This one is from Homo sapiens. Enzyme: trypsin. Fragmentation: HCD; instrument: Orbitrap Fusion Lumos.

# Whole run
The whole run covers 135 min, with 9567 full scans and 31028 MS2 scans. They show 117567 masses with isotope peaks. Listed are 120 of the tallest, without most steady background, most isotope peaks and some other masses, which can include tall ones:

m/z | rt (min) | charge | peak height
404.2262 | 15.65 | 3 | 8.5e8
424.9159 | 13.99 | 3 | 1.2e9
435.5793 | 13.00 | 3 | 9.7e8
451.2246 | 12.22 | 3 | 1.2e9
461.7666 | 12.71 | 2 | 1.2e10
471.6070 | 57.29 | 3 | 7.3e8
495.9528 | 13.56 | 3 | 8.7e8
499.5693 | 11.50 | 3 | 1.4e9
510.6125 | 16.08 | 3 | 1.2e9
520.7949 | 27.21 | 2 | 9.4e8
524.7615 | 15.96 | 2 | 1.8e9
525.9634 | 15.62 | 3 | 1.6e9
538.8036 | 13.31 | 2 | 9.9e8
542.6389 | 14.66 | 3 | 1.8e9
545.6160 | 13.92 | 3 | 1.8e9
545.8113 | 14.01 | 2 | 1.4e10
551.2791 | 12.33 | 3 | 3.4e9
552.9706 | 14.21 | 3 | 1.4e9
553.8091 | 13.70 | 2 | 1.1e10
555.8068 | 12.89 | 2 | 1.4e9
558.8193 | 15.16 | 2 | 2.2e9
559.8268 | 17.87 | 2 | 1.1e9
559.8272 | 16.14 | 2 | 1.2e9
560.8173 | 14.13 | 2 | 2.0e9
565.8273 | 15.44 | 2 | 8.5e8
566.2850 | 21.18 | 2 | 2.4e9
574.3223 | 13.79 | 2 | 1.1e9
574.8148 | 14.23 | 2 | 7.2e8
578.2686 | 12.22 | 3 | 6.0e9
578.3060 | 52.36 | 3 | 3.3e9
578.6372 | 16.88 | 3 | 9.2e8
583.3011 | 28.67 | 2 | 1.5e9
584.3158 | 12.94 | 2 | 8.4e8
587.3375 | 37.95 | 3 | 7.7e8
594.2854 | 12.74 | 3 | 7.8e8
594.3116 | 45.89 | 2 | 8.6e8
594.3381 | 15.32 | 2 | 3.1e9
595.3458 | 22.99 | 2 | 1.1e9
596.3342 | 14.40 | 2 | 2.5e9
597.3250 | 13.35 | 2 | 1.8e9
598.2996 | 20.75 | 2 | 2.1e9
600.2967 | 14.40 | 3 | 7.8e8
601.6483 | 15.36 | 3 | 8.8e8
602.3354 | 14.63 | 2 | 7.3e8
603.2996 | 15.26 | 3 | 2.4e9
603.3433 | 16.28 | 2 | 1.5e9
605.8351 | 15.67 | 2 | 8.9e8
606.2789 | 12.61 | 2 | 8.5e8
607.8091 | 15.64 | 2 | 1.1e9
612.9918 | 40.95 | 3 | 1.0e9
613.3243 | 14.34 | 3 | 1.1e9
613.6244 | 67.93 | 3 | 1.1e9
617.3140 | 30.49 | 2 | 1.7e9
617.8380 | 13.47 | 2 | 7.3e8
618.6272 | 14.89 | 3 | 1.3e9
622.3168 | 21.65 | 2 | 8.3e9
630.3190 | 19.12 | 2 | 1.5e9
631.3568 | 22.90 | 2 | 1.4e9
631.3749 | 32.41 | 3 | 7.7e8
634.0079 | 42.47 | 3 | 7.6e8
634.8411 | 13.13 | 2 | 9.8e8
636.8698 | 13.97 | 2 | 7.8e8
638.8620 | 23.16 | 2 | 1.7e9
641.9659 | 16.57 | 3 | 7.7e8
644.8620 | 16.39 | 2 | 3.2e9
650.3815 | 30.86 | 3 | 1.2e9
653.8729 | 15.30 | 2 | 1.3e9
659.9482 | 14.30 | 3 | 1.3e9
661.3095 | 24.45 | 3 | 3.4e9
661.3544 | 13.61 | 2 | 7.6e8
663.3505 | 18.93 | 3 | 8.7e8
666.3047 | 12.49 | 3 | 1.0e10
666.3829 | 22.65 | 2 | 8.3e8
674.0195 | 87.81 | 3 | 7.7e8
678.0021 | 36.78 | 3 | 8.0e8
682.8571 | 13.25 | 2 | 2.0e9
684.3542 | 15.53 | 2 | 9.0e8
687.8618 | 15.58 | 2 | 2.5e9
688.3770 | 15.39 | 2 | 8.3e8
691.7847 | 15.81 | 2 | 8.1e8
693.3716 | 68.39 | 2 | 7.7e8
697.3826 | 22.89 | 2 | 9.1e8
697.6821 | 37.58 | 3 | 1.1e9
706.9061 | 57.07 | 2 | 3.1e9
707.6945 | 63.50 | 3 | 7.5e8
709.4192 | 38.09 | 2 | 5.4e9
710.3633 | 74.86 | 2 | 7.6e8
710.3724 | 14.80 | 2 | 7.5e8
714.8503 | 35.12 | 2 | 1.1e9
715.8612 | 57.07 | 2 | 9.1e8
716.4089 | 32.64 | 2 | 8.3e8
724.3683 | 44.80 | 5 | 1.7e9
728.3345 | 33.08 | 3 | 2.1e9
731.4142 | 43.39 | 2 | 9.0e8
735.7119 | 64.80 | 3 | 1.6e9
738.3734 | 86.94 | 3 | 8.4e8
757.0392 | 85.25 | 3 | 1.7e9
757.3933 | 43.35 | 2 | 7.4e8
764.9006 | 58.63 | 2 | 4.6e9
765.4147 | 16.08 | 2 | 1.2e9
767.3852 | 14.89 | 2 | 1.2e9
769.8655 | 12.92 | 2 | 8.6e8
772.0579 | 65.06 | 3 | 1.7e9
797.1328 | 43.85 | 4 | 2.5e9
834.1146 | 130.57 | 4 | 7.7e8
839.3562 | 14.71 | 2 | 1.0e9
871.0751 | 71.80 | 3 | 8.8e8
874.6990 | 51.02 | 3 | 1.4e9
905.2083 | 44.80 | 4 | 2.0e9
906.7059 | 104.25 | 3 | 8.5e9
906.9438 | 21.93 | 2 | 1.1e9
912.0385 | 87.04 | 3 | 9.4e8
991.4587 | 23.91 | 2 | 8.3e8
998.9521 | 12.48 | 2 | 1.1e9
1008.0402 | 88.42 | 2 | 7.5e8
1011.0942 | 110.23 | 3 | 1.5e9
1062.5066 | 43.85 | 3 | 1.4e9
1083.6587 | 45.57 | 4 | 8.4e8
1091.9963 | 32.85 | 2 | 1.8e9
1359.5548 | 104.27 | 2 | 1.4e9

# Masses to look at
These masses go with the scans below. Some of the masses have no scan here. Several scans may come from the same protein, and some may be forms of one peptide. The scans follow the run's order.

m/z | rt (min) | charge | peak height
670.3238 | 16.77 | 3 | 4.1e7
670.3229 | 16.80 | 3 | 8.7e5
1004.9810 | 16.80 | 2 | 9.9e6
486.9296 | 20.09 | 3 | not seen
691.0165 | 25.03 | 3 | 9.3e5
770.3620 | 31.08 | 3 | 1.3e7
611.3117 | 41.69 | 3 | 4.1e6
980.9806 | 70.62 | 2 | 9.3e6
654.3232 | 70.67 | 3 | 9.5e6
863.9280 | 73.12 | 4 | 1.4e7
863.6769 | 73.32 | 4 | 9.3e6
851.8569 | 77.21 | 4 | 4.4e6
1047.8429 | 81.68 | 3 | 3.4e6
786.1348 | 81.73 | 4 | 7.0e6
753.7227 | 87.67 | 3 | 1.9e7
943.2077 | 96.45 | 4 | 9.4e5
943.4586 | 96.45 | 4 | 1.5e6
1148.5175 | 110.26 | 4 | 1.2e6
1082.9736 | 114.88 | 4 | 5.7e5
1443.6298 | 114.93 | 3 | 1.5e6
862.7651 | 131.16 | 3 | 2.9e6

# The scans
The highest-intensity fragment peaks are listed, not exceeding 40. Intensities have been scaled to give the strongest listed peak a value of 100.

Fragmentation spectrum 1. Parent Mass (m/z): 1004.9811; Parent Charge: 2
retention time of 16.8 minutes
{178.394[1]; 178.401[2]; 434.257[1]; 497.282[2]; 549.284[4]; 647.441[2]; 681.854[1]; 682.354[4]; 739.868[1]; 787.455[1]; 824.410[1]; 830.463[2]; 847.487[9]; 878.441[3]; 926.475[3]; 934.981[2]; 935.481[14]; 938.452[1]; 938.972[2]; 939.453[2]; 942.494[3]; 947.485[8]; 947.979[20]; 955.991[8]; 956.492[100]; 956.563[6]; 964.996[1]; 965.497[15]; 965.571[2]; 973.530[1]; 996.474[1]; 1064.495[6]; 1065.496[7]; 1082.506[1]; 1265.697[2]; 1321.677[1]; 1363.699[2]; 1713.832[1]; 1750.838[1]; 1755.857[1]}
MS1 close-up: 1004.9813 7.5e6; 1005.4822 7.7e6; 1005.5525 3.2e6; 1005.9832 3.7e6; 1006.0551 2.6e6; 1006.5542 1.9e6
Matched peaks: 497.282 y_4; 847.487 y_7; 434.257 b_1; 549.284 b_2; 824.410 b_4; 938.452 b_5; 830.463 y_7-NH3; 973.530 y_9-H3PO4; 681.854 y_12-H3PO4++; 1064.495 b_7-H3PO4; 955.991 precursor-H3PO4++; 996.474 precursor-NH3++; 1065.496 b_7-H3PO4 iso1
Rank 1: (tmtpro)-EDQFNGS(ph)PPRPQPR (90%)
Protein: Protein virilizer homolog (VIRMA, Q69YN4)

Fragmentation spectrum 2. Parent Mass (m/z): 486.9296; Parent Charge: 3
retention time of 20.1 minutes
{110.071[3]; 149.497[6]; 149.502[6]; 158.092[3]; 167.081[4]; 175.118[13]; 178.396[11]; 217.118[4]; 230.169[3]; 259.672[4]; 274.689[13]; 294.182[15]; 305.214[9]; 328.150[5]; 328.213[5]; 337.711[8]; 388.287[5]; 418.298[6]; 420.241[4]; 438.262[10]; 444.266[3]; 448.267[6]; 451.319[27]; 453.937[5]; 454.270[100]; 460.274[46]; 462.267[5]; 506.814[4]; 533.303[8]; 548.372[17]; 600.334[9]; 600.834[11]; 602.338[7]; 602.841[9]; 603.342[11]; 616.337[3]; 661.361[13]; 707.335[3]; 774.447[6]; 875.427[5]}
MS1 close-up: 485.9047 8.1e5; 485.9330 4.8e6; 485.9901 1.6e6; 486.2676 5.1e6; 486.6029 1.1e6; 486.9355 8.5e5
Matched peaks: 175.118 y_1; 462.267 y_4; 533.303 y_5; 661.361 y_7; 774.447 y_8; 259.672 b_2++; 158.092 y_1-NH3; 294.182 b_3-H3PO4++; 506.814 b_8-H3PO4++; 454.270 precursor-H3PO4+++; 305.214 cleaved tag
Rank 1: (tmtpro)-RGS(ph)IGAALSSR (99%)
Protein: Zinc finger protein 839 (ZNF839, A8K0R7)

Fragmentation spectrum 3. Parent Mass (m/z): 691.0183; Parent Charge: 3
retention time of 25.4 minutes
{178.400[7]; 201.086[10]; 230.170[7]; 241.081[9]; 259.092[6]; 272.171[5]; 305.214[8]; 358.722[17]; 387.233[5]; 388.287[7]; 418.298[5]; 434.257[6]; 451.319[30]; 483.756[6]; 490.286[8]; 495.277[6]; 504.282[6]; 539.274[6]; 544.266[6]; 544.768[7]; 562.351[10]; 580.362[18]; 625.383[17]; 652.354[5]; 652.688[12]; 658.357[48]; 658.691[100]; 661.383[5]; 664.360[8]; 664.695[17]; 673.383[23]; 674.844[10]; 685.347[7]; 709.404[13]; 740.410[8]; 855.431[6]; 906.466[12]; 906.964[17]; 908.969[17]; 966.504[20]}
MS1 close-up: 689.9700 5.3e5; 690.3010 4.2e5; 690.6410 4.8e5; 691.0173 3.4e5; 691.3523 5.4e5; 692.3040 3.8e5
Matched peaks: 451.319 y_1; 625.383 y_3; 740.410 y_4; 966.504 y_6; 483.756 y_6++; 358.722 b_4-H3PO4++; 387.233 b_5-H3PO4++; 504.282 b_7-H3PO4++; 544.266 b_7-H2O++; 674.844 b_10-H3PO4++; 658.357 precursor-H3PO4+++; 685.347 precursor-NH3+++; 305.214 cleaved tag; 544.768 b_7-H2O++ iso1; 658.691 precursor-H3PO4+++ iso1
Rank 1: (tmtpro)-SRVS(ph)GSFPEDSSK(tmtpro) (75%) / (tmtpro)-S(ph)RVSGSFPEDSSK(tmtpro) (25%)
Protein: Syntaxin-7 (STX7, O15400)

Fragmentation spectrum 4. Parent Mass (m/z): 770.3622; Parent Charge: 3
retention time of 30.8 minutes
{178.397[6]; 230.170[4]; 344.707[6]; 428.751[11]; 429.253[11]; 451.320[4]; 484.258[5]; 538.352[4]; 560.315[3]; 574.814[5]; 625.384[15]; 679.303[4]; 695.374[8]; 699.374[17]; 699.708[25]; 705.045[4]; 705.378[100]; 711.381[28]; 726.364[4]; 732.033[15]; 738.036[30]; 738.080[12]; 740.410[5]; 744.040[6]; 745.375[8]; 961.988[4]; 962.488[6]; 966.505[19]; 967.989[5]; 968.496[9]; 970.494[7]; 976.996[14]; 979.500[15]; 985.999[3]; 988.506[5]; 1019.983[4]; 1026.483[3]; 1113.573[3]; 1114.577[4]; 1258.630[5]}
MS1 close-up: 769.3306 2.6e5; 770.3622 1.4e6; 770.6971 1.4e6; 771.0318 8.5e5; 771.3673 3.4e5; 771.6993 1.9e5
Matched peaks: 451.320 y_1; 538.352 y_2; 625.384 y_3; 740.410 y_4; 966.505 y_6; 1113.573 y_7; 344.707 b_4-H3PO4++; 1114.577 y_7 iso1
Rank 1: (tmtpro)-AS(ph)SRVS(ph)GSFPEDSSK(tmtpro) (25%) / (tmtpro)-AS(ph)SRVSGS(ph)FPEDSSK(tmtpro) (20%) / (tmtpro)-ASS(ph)RVS(ph)GSFPEDSSK(tmtpro) (20%) / (tmtpro)-ASS(ph)RVSGS(ph)FPEDSSK(tmtpro) (20%)
Protein: Syntaxin-7 (STX7, O15400)

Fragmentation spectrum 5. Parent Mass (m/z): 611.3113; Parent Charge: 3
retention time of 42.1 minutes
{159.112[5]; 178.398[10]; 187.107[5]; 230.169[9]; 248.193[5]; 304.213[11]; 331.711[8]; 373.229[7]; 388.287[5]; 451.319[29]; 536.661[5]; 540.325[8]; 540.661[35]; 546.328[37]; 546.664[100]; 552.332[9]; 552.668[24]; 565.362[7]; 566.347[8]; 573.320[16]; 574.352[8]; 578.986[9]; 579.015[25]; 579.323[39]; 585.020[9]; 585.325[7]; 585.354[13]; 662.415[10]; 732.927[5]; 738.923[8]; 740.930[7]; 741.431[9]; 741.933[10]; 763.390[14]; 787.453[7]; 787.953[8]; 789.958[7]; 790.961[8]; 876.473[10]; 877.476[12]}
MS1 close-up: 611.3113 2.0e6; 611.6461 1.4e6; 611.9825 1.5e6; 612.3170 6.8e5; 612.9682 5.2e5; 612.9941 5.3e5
Matched peaks: none made
Rank 1: unknown

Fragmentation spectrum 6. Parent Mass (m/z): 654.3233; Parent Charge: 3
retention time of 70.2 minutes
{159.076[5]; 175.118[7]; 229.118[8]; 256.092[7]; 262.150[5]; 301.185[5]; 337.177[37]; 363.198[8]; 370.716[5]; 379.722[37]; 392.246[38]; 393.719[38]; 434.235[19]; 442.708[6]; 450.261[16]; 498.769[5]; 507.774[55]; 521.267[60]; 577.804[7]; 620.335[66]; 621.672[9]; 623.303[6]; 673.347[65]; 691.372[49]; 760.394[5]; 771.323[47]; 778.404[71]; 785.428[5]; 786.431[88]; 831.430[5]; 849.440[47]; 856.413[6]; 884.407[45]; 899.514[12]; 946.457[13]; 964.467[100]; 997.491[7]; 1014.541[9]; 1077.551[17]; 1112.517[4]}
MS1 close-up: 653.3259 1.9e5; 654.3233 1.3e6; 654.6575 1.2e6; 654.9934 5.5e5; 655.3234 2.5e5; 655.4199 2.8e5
Matched peaks: 175.118 y_1; 262.150 y_2; 363.198 y_3; 434.235 y_4; 521.267 y_5; 620.335 y_6; 691.372 y_7; 778.404 y_8; 849.440 y_9; 964.467 y_10; 1077.551 y_11; 392.246 b_1; 771.323 b_4; 884.407 b_5; 997.491 b_6; 1112.517 b_7; 760.394 y_8-H2O; 831.430 y_9-H2O; 946.457 y_10-H2O; 673.347 b_4-H3PO4; 786.431 b_5-H3PO4; 899.514 b_6-H3PO4; 1014.541 b_7-H3PO4; 856.413 a_5; 159.076 int. AS; 229.118 int. DL
Rank 1: (tmtpro)-SPS(ph)DLLDASAVSATSR (90%) / (tmtpro)-S(ph)PSDLLDASAVSATSR (5%)
Protein: Syntaxin-10 (STX10, O60499)

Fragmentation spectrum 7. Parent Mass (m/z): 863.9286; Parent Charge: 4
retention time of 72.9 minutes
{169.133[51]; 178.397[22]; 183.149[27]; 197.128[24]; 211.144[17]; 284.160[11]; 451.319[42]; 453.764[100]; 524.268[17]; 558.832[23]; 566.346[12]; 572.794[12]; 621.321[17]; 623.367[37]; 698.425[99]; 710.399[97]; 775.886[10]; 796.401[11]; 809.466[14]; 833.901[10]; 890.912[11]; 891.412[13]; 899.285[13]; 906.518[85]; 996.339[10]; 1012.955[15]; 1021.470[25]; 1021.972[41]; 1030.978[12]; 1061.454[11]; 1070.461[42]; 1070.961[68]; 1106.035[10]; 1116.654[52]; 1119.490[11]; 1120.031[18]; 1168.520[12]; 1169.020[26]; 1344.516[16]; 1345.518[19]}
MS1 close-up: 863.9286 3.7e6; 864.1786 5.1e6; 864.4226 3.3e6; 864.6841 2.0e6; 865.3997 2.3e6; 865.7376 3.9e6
Matched peaks: 451.319 y_1; 566.346 y_2; 623.367 y_3; 710.399 y_4; 809.466 y_5; 906.518 y_6; 453.764 y_6++; 1116.654 y_8; 558.832 y_8++; 1106.035 y_18++; 796.401 b_4; 524.268 b_7++; 572.794 b_8++; 621.321 b_9++; 775.886 b_12++; 890.912 b_14++; 1012.955 b_16++; 1070.461 b_17++; 1168.520 b_19++; 698.425 b_4-H3PO4; 1021.470 b_17-H3PO4++; 1061.454 b_17-H2O++; 169.133 int. PV-CO; 183.149 int. PL-CO; 197.128 int. PV; 211.144 int. PL; 284.160 int. PVS; 891.412 b_14++ iso1; 1021.972 b_17-H3PO4++ iso1; 1070.961 b_17++ iso1; 1169.020 b_19++ iso1
Rank 1: (tmtpro)-GPRT(ph)PPGPPPPDDDEDDPVPLPVSGDK(tmtpro) as its M+1 isotope (99%)
Protein: Protein virilizer homolog (VIRMA, Q69YN4)

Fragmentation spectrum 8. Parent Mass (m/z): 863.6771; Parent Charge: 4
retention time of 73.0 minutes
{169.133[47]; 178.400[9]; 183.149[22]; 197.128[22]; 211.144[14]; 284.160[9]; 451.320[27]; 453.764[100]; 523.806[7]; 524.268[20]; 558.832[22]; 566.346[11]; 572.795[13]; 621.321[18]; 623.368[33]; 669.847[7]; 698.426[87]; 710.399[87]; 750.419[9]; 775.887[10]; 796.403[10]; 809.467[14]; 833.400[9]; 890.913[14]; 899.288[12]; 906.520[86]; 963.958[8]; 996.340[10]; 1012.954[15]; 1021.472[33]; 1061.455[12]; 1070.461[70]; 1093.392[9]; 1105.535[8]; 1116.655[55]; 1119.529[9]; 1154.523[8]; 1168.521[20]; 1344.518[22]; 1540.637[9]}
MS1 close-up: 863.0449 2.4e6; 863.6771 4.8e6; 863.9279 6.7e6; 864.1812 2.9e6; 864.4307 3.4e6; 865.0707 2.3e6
Matched peaks: 451.320 y_1; 566.346 y_2; 623.368 y_3; 710.399 y_4; 809.467 y_5; 906.520 y_6; 453.764 y_6++; 1116.655 y_8; 558.832 y_8++; 796.403 b_4; 524.268 b_7++; 572.795 b_8++; 621.321 b_9++; 669.847 b_10++; 775.887 b_12++; 833.400 b_13++; 890.913 b_14++; 1012.954 b_16++; 1070.461 b_17++; 1168.521 b_19++; 698.426 b_4-H3PO4; 523.806 b_8-H3PO4++; 963.958 b_16-H3PO4++; 1021.472 b_17-H3PO4++; 1061.455 b_17-H2O++; 1119.529 b_19-H3PO4++; 169.133 int. PV-CO; 183.149 int. PL-CO; 197.128 int. PV; 211.144 int. PL; 284.160 int. PVS
Rank 1: (tmtpro)-GPRT(ph)PPGPPPPDDDEDDPVPLPVSGDK(tmtpro) (99%)
Protein: Protein virilizer homolog (VIRMA, Q69YN4)

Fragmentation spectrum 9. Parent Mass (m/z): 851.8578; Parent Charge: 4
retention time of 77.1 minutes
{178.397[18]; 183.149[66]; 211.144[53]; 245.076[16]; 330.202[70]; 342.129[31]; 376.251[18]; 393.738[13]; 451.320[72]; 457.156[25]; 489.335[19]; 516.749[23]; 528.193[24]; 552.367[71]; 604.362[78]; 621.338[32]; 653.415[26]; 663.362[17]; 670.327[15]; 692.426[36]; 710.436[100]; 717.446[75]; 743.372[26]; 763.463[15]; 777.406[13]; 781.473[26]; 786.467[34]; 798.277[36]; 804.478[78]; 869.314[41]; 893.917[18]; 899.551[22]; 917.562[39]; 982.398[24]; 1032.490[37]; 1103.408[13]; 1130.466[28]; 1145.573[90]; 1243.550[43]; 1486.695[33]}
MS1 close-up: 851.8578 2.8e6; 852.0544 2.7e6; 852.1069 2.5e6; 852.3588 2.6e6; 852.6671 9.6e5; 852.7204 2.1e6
Matched peaks: 451.320 y_1; 552.367 y_2; 653.415 y_3; 710.436 y_4; 781.473 y_5; 376.251 b_1; 489.335 b_2; 604.362 b_3; 717.446 b_4; 804.478 b_5; 917.562 b_6; 692.426 y_4-H2O; 763.463 y_5-H2O; 1032.490 y_7-NH3; 516.749 y_7-NH3++; 786.467 b_5-H2O; 899.551 b_6-H2O; 245.076 int. ED
Rank 1: (tmtpro)-ALDISLS(ph)S(ph)GEEDEGDEEDS(ph)TAGTTK(tmtpro) (60%) / (tmtpro)-ALDISLS(ph)S(ph)GEEDEGDEEDST(ph)AGTTK(tmtpro) (15%) / (tmtpro)-ALDISLSS(ph)GEEDEGDEEDS(ph)T(ph)AGTTK(tmtpro) (5%) / (tmtpro)-ALDISLS(ph)SGEEDEGDEEDS(ph)T(ph)AGTTK(tmtpro) (5%)
Protein: pre-rRNA 2'-O-ribose RNA methyltransferase FTSJ3 (FTSJ3, Q8IY81)

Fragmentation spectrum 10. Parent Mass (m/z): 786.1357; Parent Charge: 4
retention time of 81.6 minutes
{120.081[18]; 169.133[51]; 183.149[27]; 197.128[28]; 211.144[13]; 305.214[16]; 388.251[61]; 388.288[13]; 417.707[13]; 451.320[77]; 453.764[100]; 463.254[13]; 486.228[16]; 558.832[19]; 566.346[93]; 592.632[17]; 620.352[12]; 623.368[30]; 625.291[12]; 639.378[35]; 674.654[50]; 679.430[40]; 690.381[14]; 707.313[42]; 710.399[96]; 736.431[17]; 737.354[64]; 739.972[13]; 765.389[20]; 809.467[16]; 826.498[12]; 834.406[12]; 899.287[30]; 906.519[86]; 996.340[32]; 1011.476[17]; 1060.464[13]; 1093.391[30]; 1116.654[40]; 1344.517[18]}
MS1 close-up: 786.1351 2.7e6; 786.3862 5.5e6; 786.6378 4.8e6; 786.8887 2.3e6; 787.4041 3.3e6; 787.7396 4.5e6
Against scan 8, the neutral mass is about 310.17 Da lighter. Shared peaks include scan 8's y_2, y_3, y_4, y_5, y_6, y_6++, y_8 and y_8++. Moved by the same mass: scan 8's b_4 to 486.228 (b_1 here).
Matched peaks: 451.320 y_1; 566.346 y_2; 623.368 y_3; 710.399 y_4; 809.467 y_5; 906.519 y_6; 453.764 y_6++; 1116.654 y_8; 558.832 y_8++; 486.228 b_1; 737.354 b_4; 834.406 b_5; 639.378 b_4-H3PO4; 736.431 b_5-H3PO4; 169.133 int. PV-CO; 183.149 int. PL-CO; 197.128 int. PV; 211.144 int. PL; 305.214 cleaved tag
Rank 1: (tmtpro)-T(ph)PPGPPPPDDDEDDPVPLPVSGDK(tmtpro) (90%)
Protein: Protein virilizer homolog (VIRMA, Q69YN4)

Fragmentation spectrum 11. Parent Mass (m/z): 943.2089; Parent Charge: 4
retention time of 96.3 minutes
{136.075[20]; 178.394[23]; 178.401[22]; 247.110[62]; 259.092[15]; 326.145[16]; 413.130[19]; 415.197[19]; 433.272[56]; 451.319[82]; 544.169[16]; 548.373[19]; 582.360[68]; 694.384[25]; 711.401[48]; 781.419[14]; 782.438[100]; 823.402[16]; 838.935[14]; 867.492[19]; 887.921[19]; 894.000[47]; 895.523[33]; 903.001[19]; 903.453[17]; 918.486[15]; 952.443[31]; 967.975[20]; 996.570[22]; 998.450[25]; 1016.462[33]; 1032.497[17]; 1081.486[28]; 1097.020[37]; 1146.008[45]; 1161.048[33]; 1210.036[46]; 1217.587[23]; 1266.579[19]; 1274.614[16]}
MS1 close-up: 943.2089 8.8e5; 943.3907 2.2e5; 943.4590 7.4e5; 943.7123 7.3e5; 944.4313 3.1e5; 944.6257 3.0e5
Matched peaks: 451.319 y_1; 582.360 y_2; 711.401 y_3; 782.438 y_4; 895.523 y_5; 996.570 y_6; 433.272 b_1; 823.402 b_8++; 887.921 b_9++; 952.443 b_10++; 1081.486 b_12++; 1146.008 b_13++; 1210.036 b_14++; 1266.579 b_15++; 838.935 b_9-H3PO4++; 903.453 b_10-H3PO4++; 967.975 b_11-H3PO4++; 1032.497 b_12-H3PO4++; 1097.020 b_13-H3PO4++; 1161.048 b_14-H3PO4++; 1217.587 b_15-H3PO4++; 1274.614 b_16-H3PO4++; 259.092 int. EE
Rank 1: (tmtpro)-QPS(ph)K(tmtpro)EEEEEEEEEQLNQTLAEMK(tmtpro) (99%)
Protein: pre-rRNA 2'-O-ribose RNA methyltransferase FTSJ3 (FTSJ3, Q8IY81)

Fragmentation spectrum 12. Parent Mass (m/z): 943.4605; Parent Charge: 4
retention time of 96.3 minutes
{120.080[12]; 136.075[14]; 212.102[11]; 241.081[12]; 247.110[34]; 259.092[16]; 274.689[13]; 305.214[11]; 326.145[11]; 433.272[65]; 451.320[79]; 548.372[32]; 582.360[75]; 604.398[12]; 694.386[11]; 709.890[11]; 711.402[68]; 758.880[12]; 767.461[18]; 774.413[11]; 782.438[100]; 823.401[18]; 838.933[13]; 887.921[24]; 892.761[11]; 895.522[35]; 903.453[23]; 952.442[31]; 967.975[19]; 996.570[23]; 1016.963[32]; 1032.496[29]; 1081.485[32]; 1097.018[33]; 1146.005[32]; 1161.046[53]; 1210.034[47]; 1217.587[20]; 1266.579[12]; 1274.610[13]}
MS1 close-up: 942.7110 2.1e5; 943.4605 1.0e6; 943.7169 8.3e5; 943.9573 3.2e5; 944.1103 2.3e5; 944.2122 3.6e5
Matched peaks: 451.320 y_1; 582.360 y_2; 711.402 y_3; 782.438 y_4; 895.522 y_5; 996.570 y_6; 433.272 b_1; 758.880 b_7++; 823.401 b_8++; 887.921 b_9++; 952.442 b_10++; 1016.963 b_11++; 1081.485 b_12++; 1146.005 b_13++; 1210.034 b_14++; 1266.579 b_15++; 709.890 b_7-H3PO4++; 774.413 b_8-H3PO4++; 838.933 b_9-H3PO4++; 903.453 b_10-H3PO4++; 967.975 b_11-H3PO4++; 1032.496 b_12-H3PO4++; 1097.018 b_13-H3PO4++; 1161.046 b_14-H3PO4++; 1217.587 b_15-H3PO4++; 1274.610 b_16-H3PO4++; 241.081 int. EE-H2O; 259.092 int. EE; 305.214 cleaved tag
Rank 1: (tmtpro)-QPS(ph)K(tmtpro)EEEEEEEEEQLNQTLAEMK(tmtpro) as its M+1 isotope (98%)
Protein: pre-rRNA 2'-O-ribose RNA methyltransferase FTSJ3 (FTSJ3, Q8IY81)

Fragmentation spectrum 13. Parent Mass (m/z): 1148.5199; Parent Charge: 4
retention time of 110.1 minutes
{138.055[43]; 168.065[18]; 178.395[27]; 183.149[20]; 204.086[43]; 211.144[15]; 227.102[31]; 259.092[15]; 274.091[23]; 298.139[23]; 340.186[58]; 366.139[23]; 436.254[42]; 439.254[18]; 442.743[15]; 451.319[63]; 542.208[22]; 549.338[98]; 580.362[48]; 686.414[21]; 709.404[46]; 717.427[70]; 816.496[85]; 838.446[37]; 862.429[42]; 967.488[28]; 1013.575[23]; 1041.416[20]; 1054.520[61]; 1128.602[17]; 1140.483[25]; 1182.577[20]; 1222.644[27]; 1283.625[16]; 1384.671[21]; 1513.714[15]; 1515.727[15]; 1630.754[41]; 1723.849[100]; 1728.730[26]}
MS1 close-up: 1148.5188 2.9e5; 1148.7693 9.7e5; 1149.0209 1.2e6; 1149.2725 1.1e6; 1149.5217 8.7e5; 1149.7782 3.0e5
Matched peaks: 451.319 y_1; 580.362 y_2; 709.404 y_3; 838.446 y_4; 967.488 y_5; 1054.520 y_6; 1182.577 y_7; 1283.625 y_8; 1384.671 y_9; 1513.714 y_10; 1723.849 y_12; 862.429 y_12++; 436.254 b_1; 549.338 b_2; 717.427 b_4; 816.496 b_5; 1728.730 b_13; 1013.575 b_8-H3PO4; 1128.602 b_9-H3PO4; 1515.727 b_12-H3PO4; 1630.754 b_13-H3PO4; 183.149 int. LP-CO; 211.144 int. LP; 227.102 int. PE; 259.092 int. EE; 298.139 int. PAE; 340.186 int. PEL; 439.254 int. PELV; 542.208 int. PAEED
Rank 1: (tmtpro)-MLPAVGS(ph)ADEEEDPAEEDC(cam)PELVPIETTQSEEEEK(tmtpro) (99%)
Protein: Zinc-regulated GTPase metalloprotein activator 1A (ZNG1A, Q9BRT8)

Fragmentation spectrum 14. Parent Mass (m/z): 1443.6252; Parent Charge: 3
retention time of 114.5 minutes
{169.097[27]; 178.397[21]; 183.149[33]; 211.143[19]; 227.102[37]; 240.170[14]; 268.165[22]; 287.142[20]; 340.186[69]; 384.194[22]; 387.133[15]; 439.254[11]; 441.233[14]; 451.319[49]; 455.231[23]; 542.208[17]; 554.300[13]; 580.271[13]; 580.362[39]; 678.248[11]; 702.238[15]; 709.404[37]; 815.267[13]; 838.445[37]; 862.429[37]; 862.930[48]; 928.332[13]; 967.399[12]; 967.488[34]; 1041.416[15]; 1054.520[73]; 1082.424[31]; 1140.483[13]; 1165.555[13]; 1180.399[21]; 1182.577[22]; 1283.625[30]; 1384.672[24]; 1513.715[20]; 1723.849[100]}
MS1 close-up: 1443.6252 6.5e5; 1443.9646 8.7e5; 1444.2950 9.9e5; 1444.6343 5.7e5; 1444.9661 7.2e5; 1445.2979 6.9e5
Against scan 13, this peptide measures about 262.20 Da lighter. The peaks in common include scan 13's y_5, y_6, y_7, y_8, y_9, y_10, y_12 and y_12++. Moved by the same mass: scan 13's b_2 to 287.142, b_4 to 455.231, b_5 to 554.300.
Matched peaks: 451.319 y_1; 580.362 y_2; 709.404 y_3; 838.445 y_4; 967.488 y_5; 1054.520 y_6; 1182.577 y_7; 1283.625 y_8; 1384.672 y_9; 1513.715 y_10; 1723.849 y_12; 862.429 y_12++; 287.142 b_2; 384.194 b_3; 455.231 b_4; 554.300 b_5; 1165.555 y_7-NH3; 169.097 int. PA; 183.149 int. LP-CO; 211.143 int. LP; 227.102 int. PE; 268.165 int. PAV; 340.186 int. PEL; 387.133 int. C(cam)PE; 439.254 int. PELV; 441.233 int. PIET; 542.208 int. PAEED; 702.238 int. PAEEDC(cam); 862.930 y_12++ iso1
Rank 1: (ac)-MLPAVGS(ph)ADEEEDPAEEDC(cam)PELVPIETTQSEEEEK(tmtpro) (90%)
Protein: Zinc-regulated GTPase metalloprotein activator 1A (ZNG1A, Q9BRT8)

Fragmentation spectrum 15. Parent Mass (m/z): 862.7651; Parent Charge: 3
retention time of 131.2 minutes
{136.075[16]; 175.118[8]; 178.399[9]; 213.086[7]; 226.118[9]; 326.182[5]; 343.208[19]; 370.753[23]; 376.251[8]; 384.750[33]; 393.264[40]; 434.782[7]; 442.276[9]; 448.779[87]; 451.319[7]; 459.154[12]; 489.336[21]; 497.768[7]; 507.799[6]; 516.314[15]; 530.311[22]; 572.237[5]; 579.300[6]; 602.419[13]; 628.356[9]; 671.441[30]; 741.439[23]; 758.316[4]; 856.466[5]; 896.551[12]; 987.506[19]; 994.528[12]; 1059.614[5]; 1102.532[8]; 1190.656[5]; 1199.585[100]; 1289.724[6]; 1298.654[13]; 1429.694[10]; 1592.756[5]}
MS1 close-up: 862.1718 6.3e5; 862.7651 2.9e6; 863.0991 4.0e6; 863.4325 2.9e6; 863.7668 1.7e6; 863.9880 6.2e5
Matched peaks: 175.118 y_1; 343.208 y_3; 442.276 y_4; 628.356 y_5; 741.439 y_6; 856.466 y_7; 987.506 y_8; 1102.532 y_9; 1199.585 y_10; 1298.654 y_11; 1429.694 y_12; 1592.756 y_13; 376.251 b_1; 489.336 b_2; 602.419 b_3; 994.528 b_6; 326.182 y_3-NH3; 671.441 b_4-H3PO4; 896.551 b_6-H3PO4; 1059.614 b_7-H3PO4; 1190.656 b_8-H3PO4; 1289.724 b_9-H3PO4; 213.086 int. PD; 226.118 int. PQ; 459.154 int. PDMD; 572.237 int. PDMDL; 758.316 int. PDMDLW; 136.075 imm Y
Rank 1: (tmtpro)-ALLS(ph)PQYMVPDMDLWVPAR (99%)
Protein: snRNA-activating protein complex subunit 4 (SNAPC4, Q5SXM2)

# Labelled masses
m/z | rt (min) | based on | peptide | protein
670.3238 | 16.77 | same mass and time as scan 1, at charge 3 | (tmtpro)-EDQFNGS(ph)PPRPQPR | VIRMA
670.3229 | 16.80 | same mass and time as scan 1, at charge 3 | (tmtpro)-EDQFNGS(ph)PPRPQPR | VIRMA
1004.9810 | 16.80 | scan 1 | (tmtpro)-EDQFNGS(ph)PPRPQPR | VIRMA
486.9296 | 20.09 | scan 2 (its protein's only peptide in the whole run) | (tmtpro)-RGS(ph)IGAALSSR | ZNF839 (rests on one peptide)
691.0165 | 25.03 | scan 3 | (tmtpro)-SRVS(ph)GSFPEDSSK(tmtpro) (site uncertain) | STX7
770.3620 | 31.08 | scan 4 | (tmtpro)-AS(ph)SRVS(ph)GSFPEDSSK(tmtpro) (site uncertain) | STX7
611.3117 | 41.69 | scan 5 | unassigned | -
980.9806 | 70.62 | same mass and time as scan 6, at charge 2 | (tmtpro)-SPS(ph)DLLDASAVSATSR (site uncertain) | STX10
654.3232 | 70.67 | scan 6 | (tmtpro)-SPS(ph)DLLDASAVSATSR (site uncertain) | STX10
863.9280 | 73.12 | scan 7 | (tmtpro)-GPRT(ph)PPGPPPPDDDEDDPVPLPVSGDK(tmtpro) as its M+1 isotope | VIRMA
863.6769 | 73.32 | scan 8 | (tmtpro)-GPRT(ph)PPGPPPPDDDEDDPVPLPVSGDK(tmtpro) | VIRMA
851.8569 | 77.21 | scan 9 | (tmtpro)-ALDISLS(ph)S(ph)GEEDEGDEEDS(ph)TAGTTK(tmtpro) (site uncertain) | FTSJ3
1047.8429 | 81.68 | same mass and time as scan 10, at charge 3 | (tmtpro)-T(ph)PPGPPPPDDDEDDPVPLPVSGDK(tmtpro) | VIRMA
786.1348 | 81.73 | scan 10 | (tmtpro)-T(ph)PPGPPPPDDDEDDPVPLPVSGDK(tmtpro) | VIRMA
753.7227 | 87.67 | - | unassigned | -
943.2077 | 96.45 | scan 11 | (tmtpro)-QPS(ph)K(tmtpro)EEEEEEEEEQLNQTLAEMK(tmtpro) | FTSJ3
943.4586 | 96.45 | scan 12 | (tmtpro)-QPS(ph)K(tmtpro)EEEEEEEEEQLNQTLAEMK(tmtpro) as its M+1 isotope | FTSJ3
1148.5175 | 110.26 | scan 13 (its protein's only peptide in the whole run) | (tmtpro)-MLPAVGS(ph)ADEEEDPAEEDC(cam)PELVPIETTQSEEEEK(tmtpro) | ZNG1A (rests on one peptide)
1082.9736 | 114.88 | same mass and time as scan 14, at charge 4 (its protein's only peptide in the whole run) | (ac)-MLPAVGS(ph)ADEEEDPAEEDC(cam)PELVPIETTQSEEEEK(tmtpro) | ZNG1A (rests on one peptide)
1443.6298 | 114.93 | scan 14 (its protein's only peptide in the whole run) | (ac)-MLPAVGS(ph)ADEEEDPAEEDC(cam)PELVPIETTQSEEEEK(tmtpro) | ZNG1A (rests on one peptide)
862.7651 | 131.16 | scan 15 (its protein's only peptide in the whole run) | (tmtpro)-ALLS(ph)PQYMVPDMDLWVPAR | SNAPC4 (rests on one peptide)

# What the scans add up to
- Scans 1, 7, 8 and 10: 3 peptides of Protein virilizer homolog (VIRMA, Q69YN4). These scans cover residues 167-207 of its 1812 residues.
- Scans 3 and 4: 2 peptides of Syntaxin-7 (STX7, O15400). These scans cover residues 124-138 of its 261 residues.
- Scans 9, 11 and 12: 2 peptides of pre-rRNA 2'-O-ribose RNA methyltransferase FTSJ3 (FTSJ3, Q8IY81). These scans cover residues 329-376 of its 847 residues.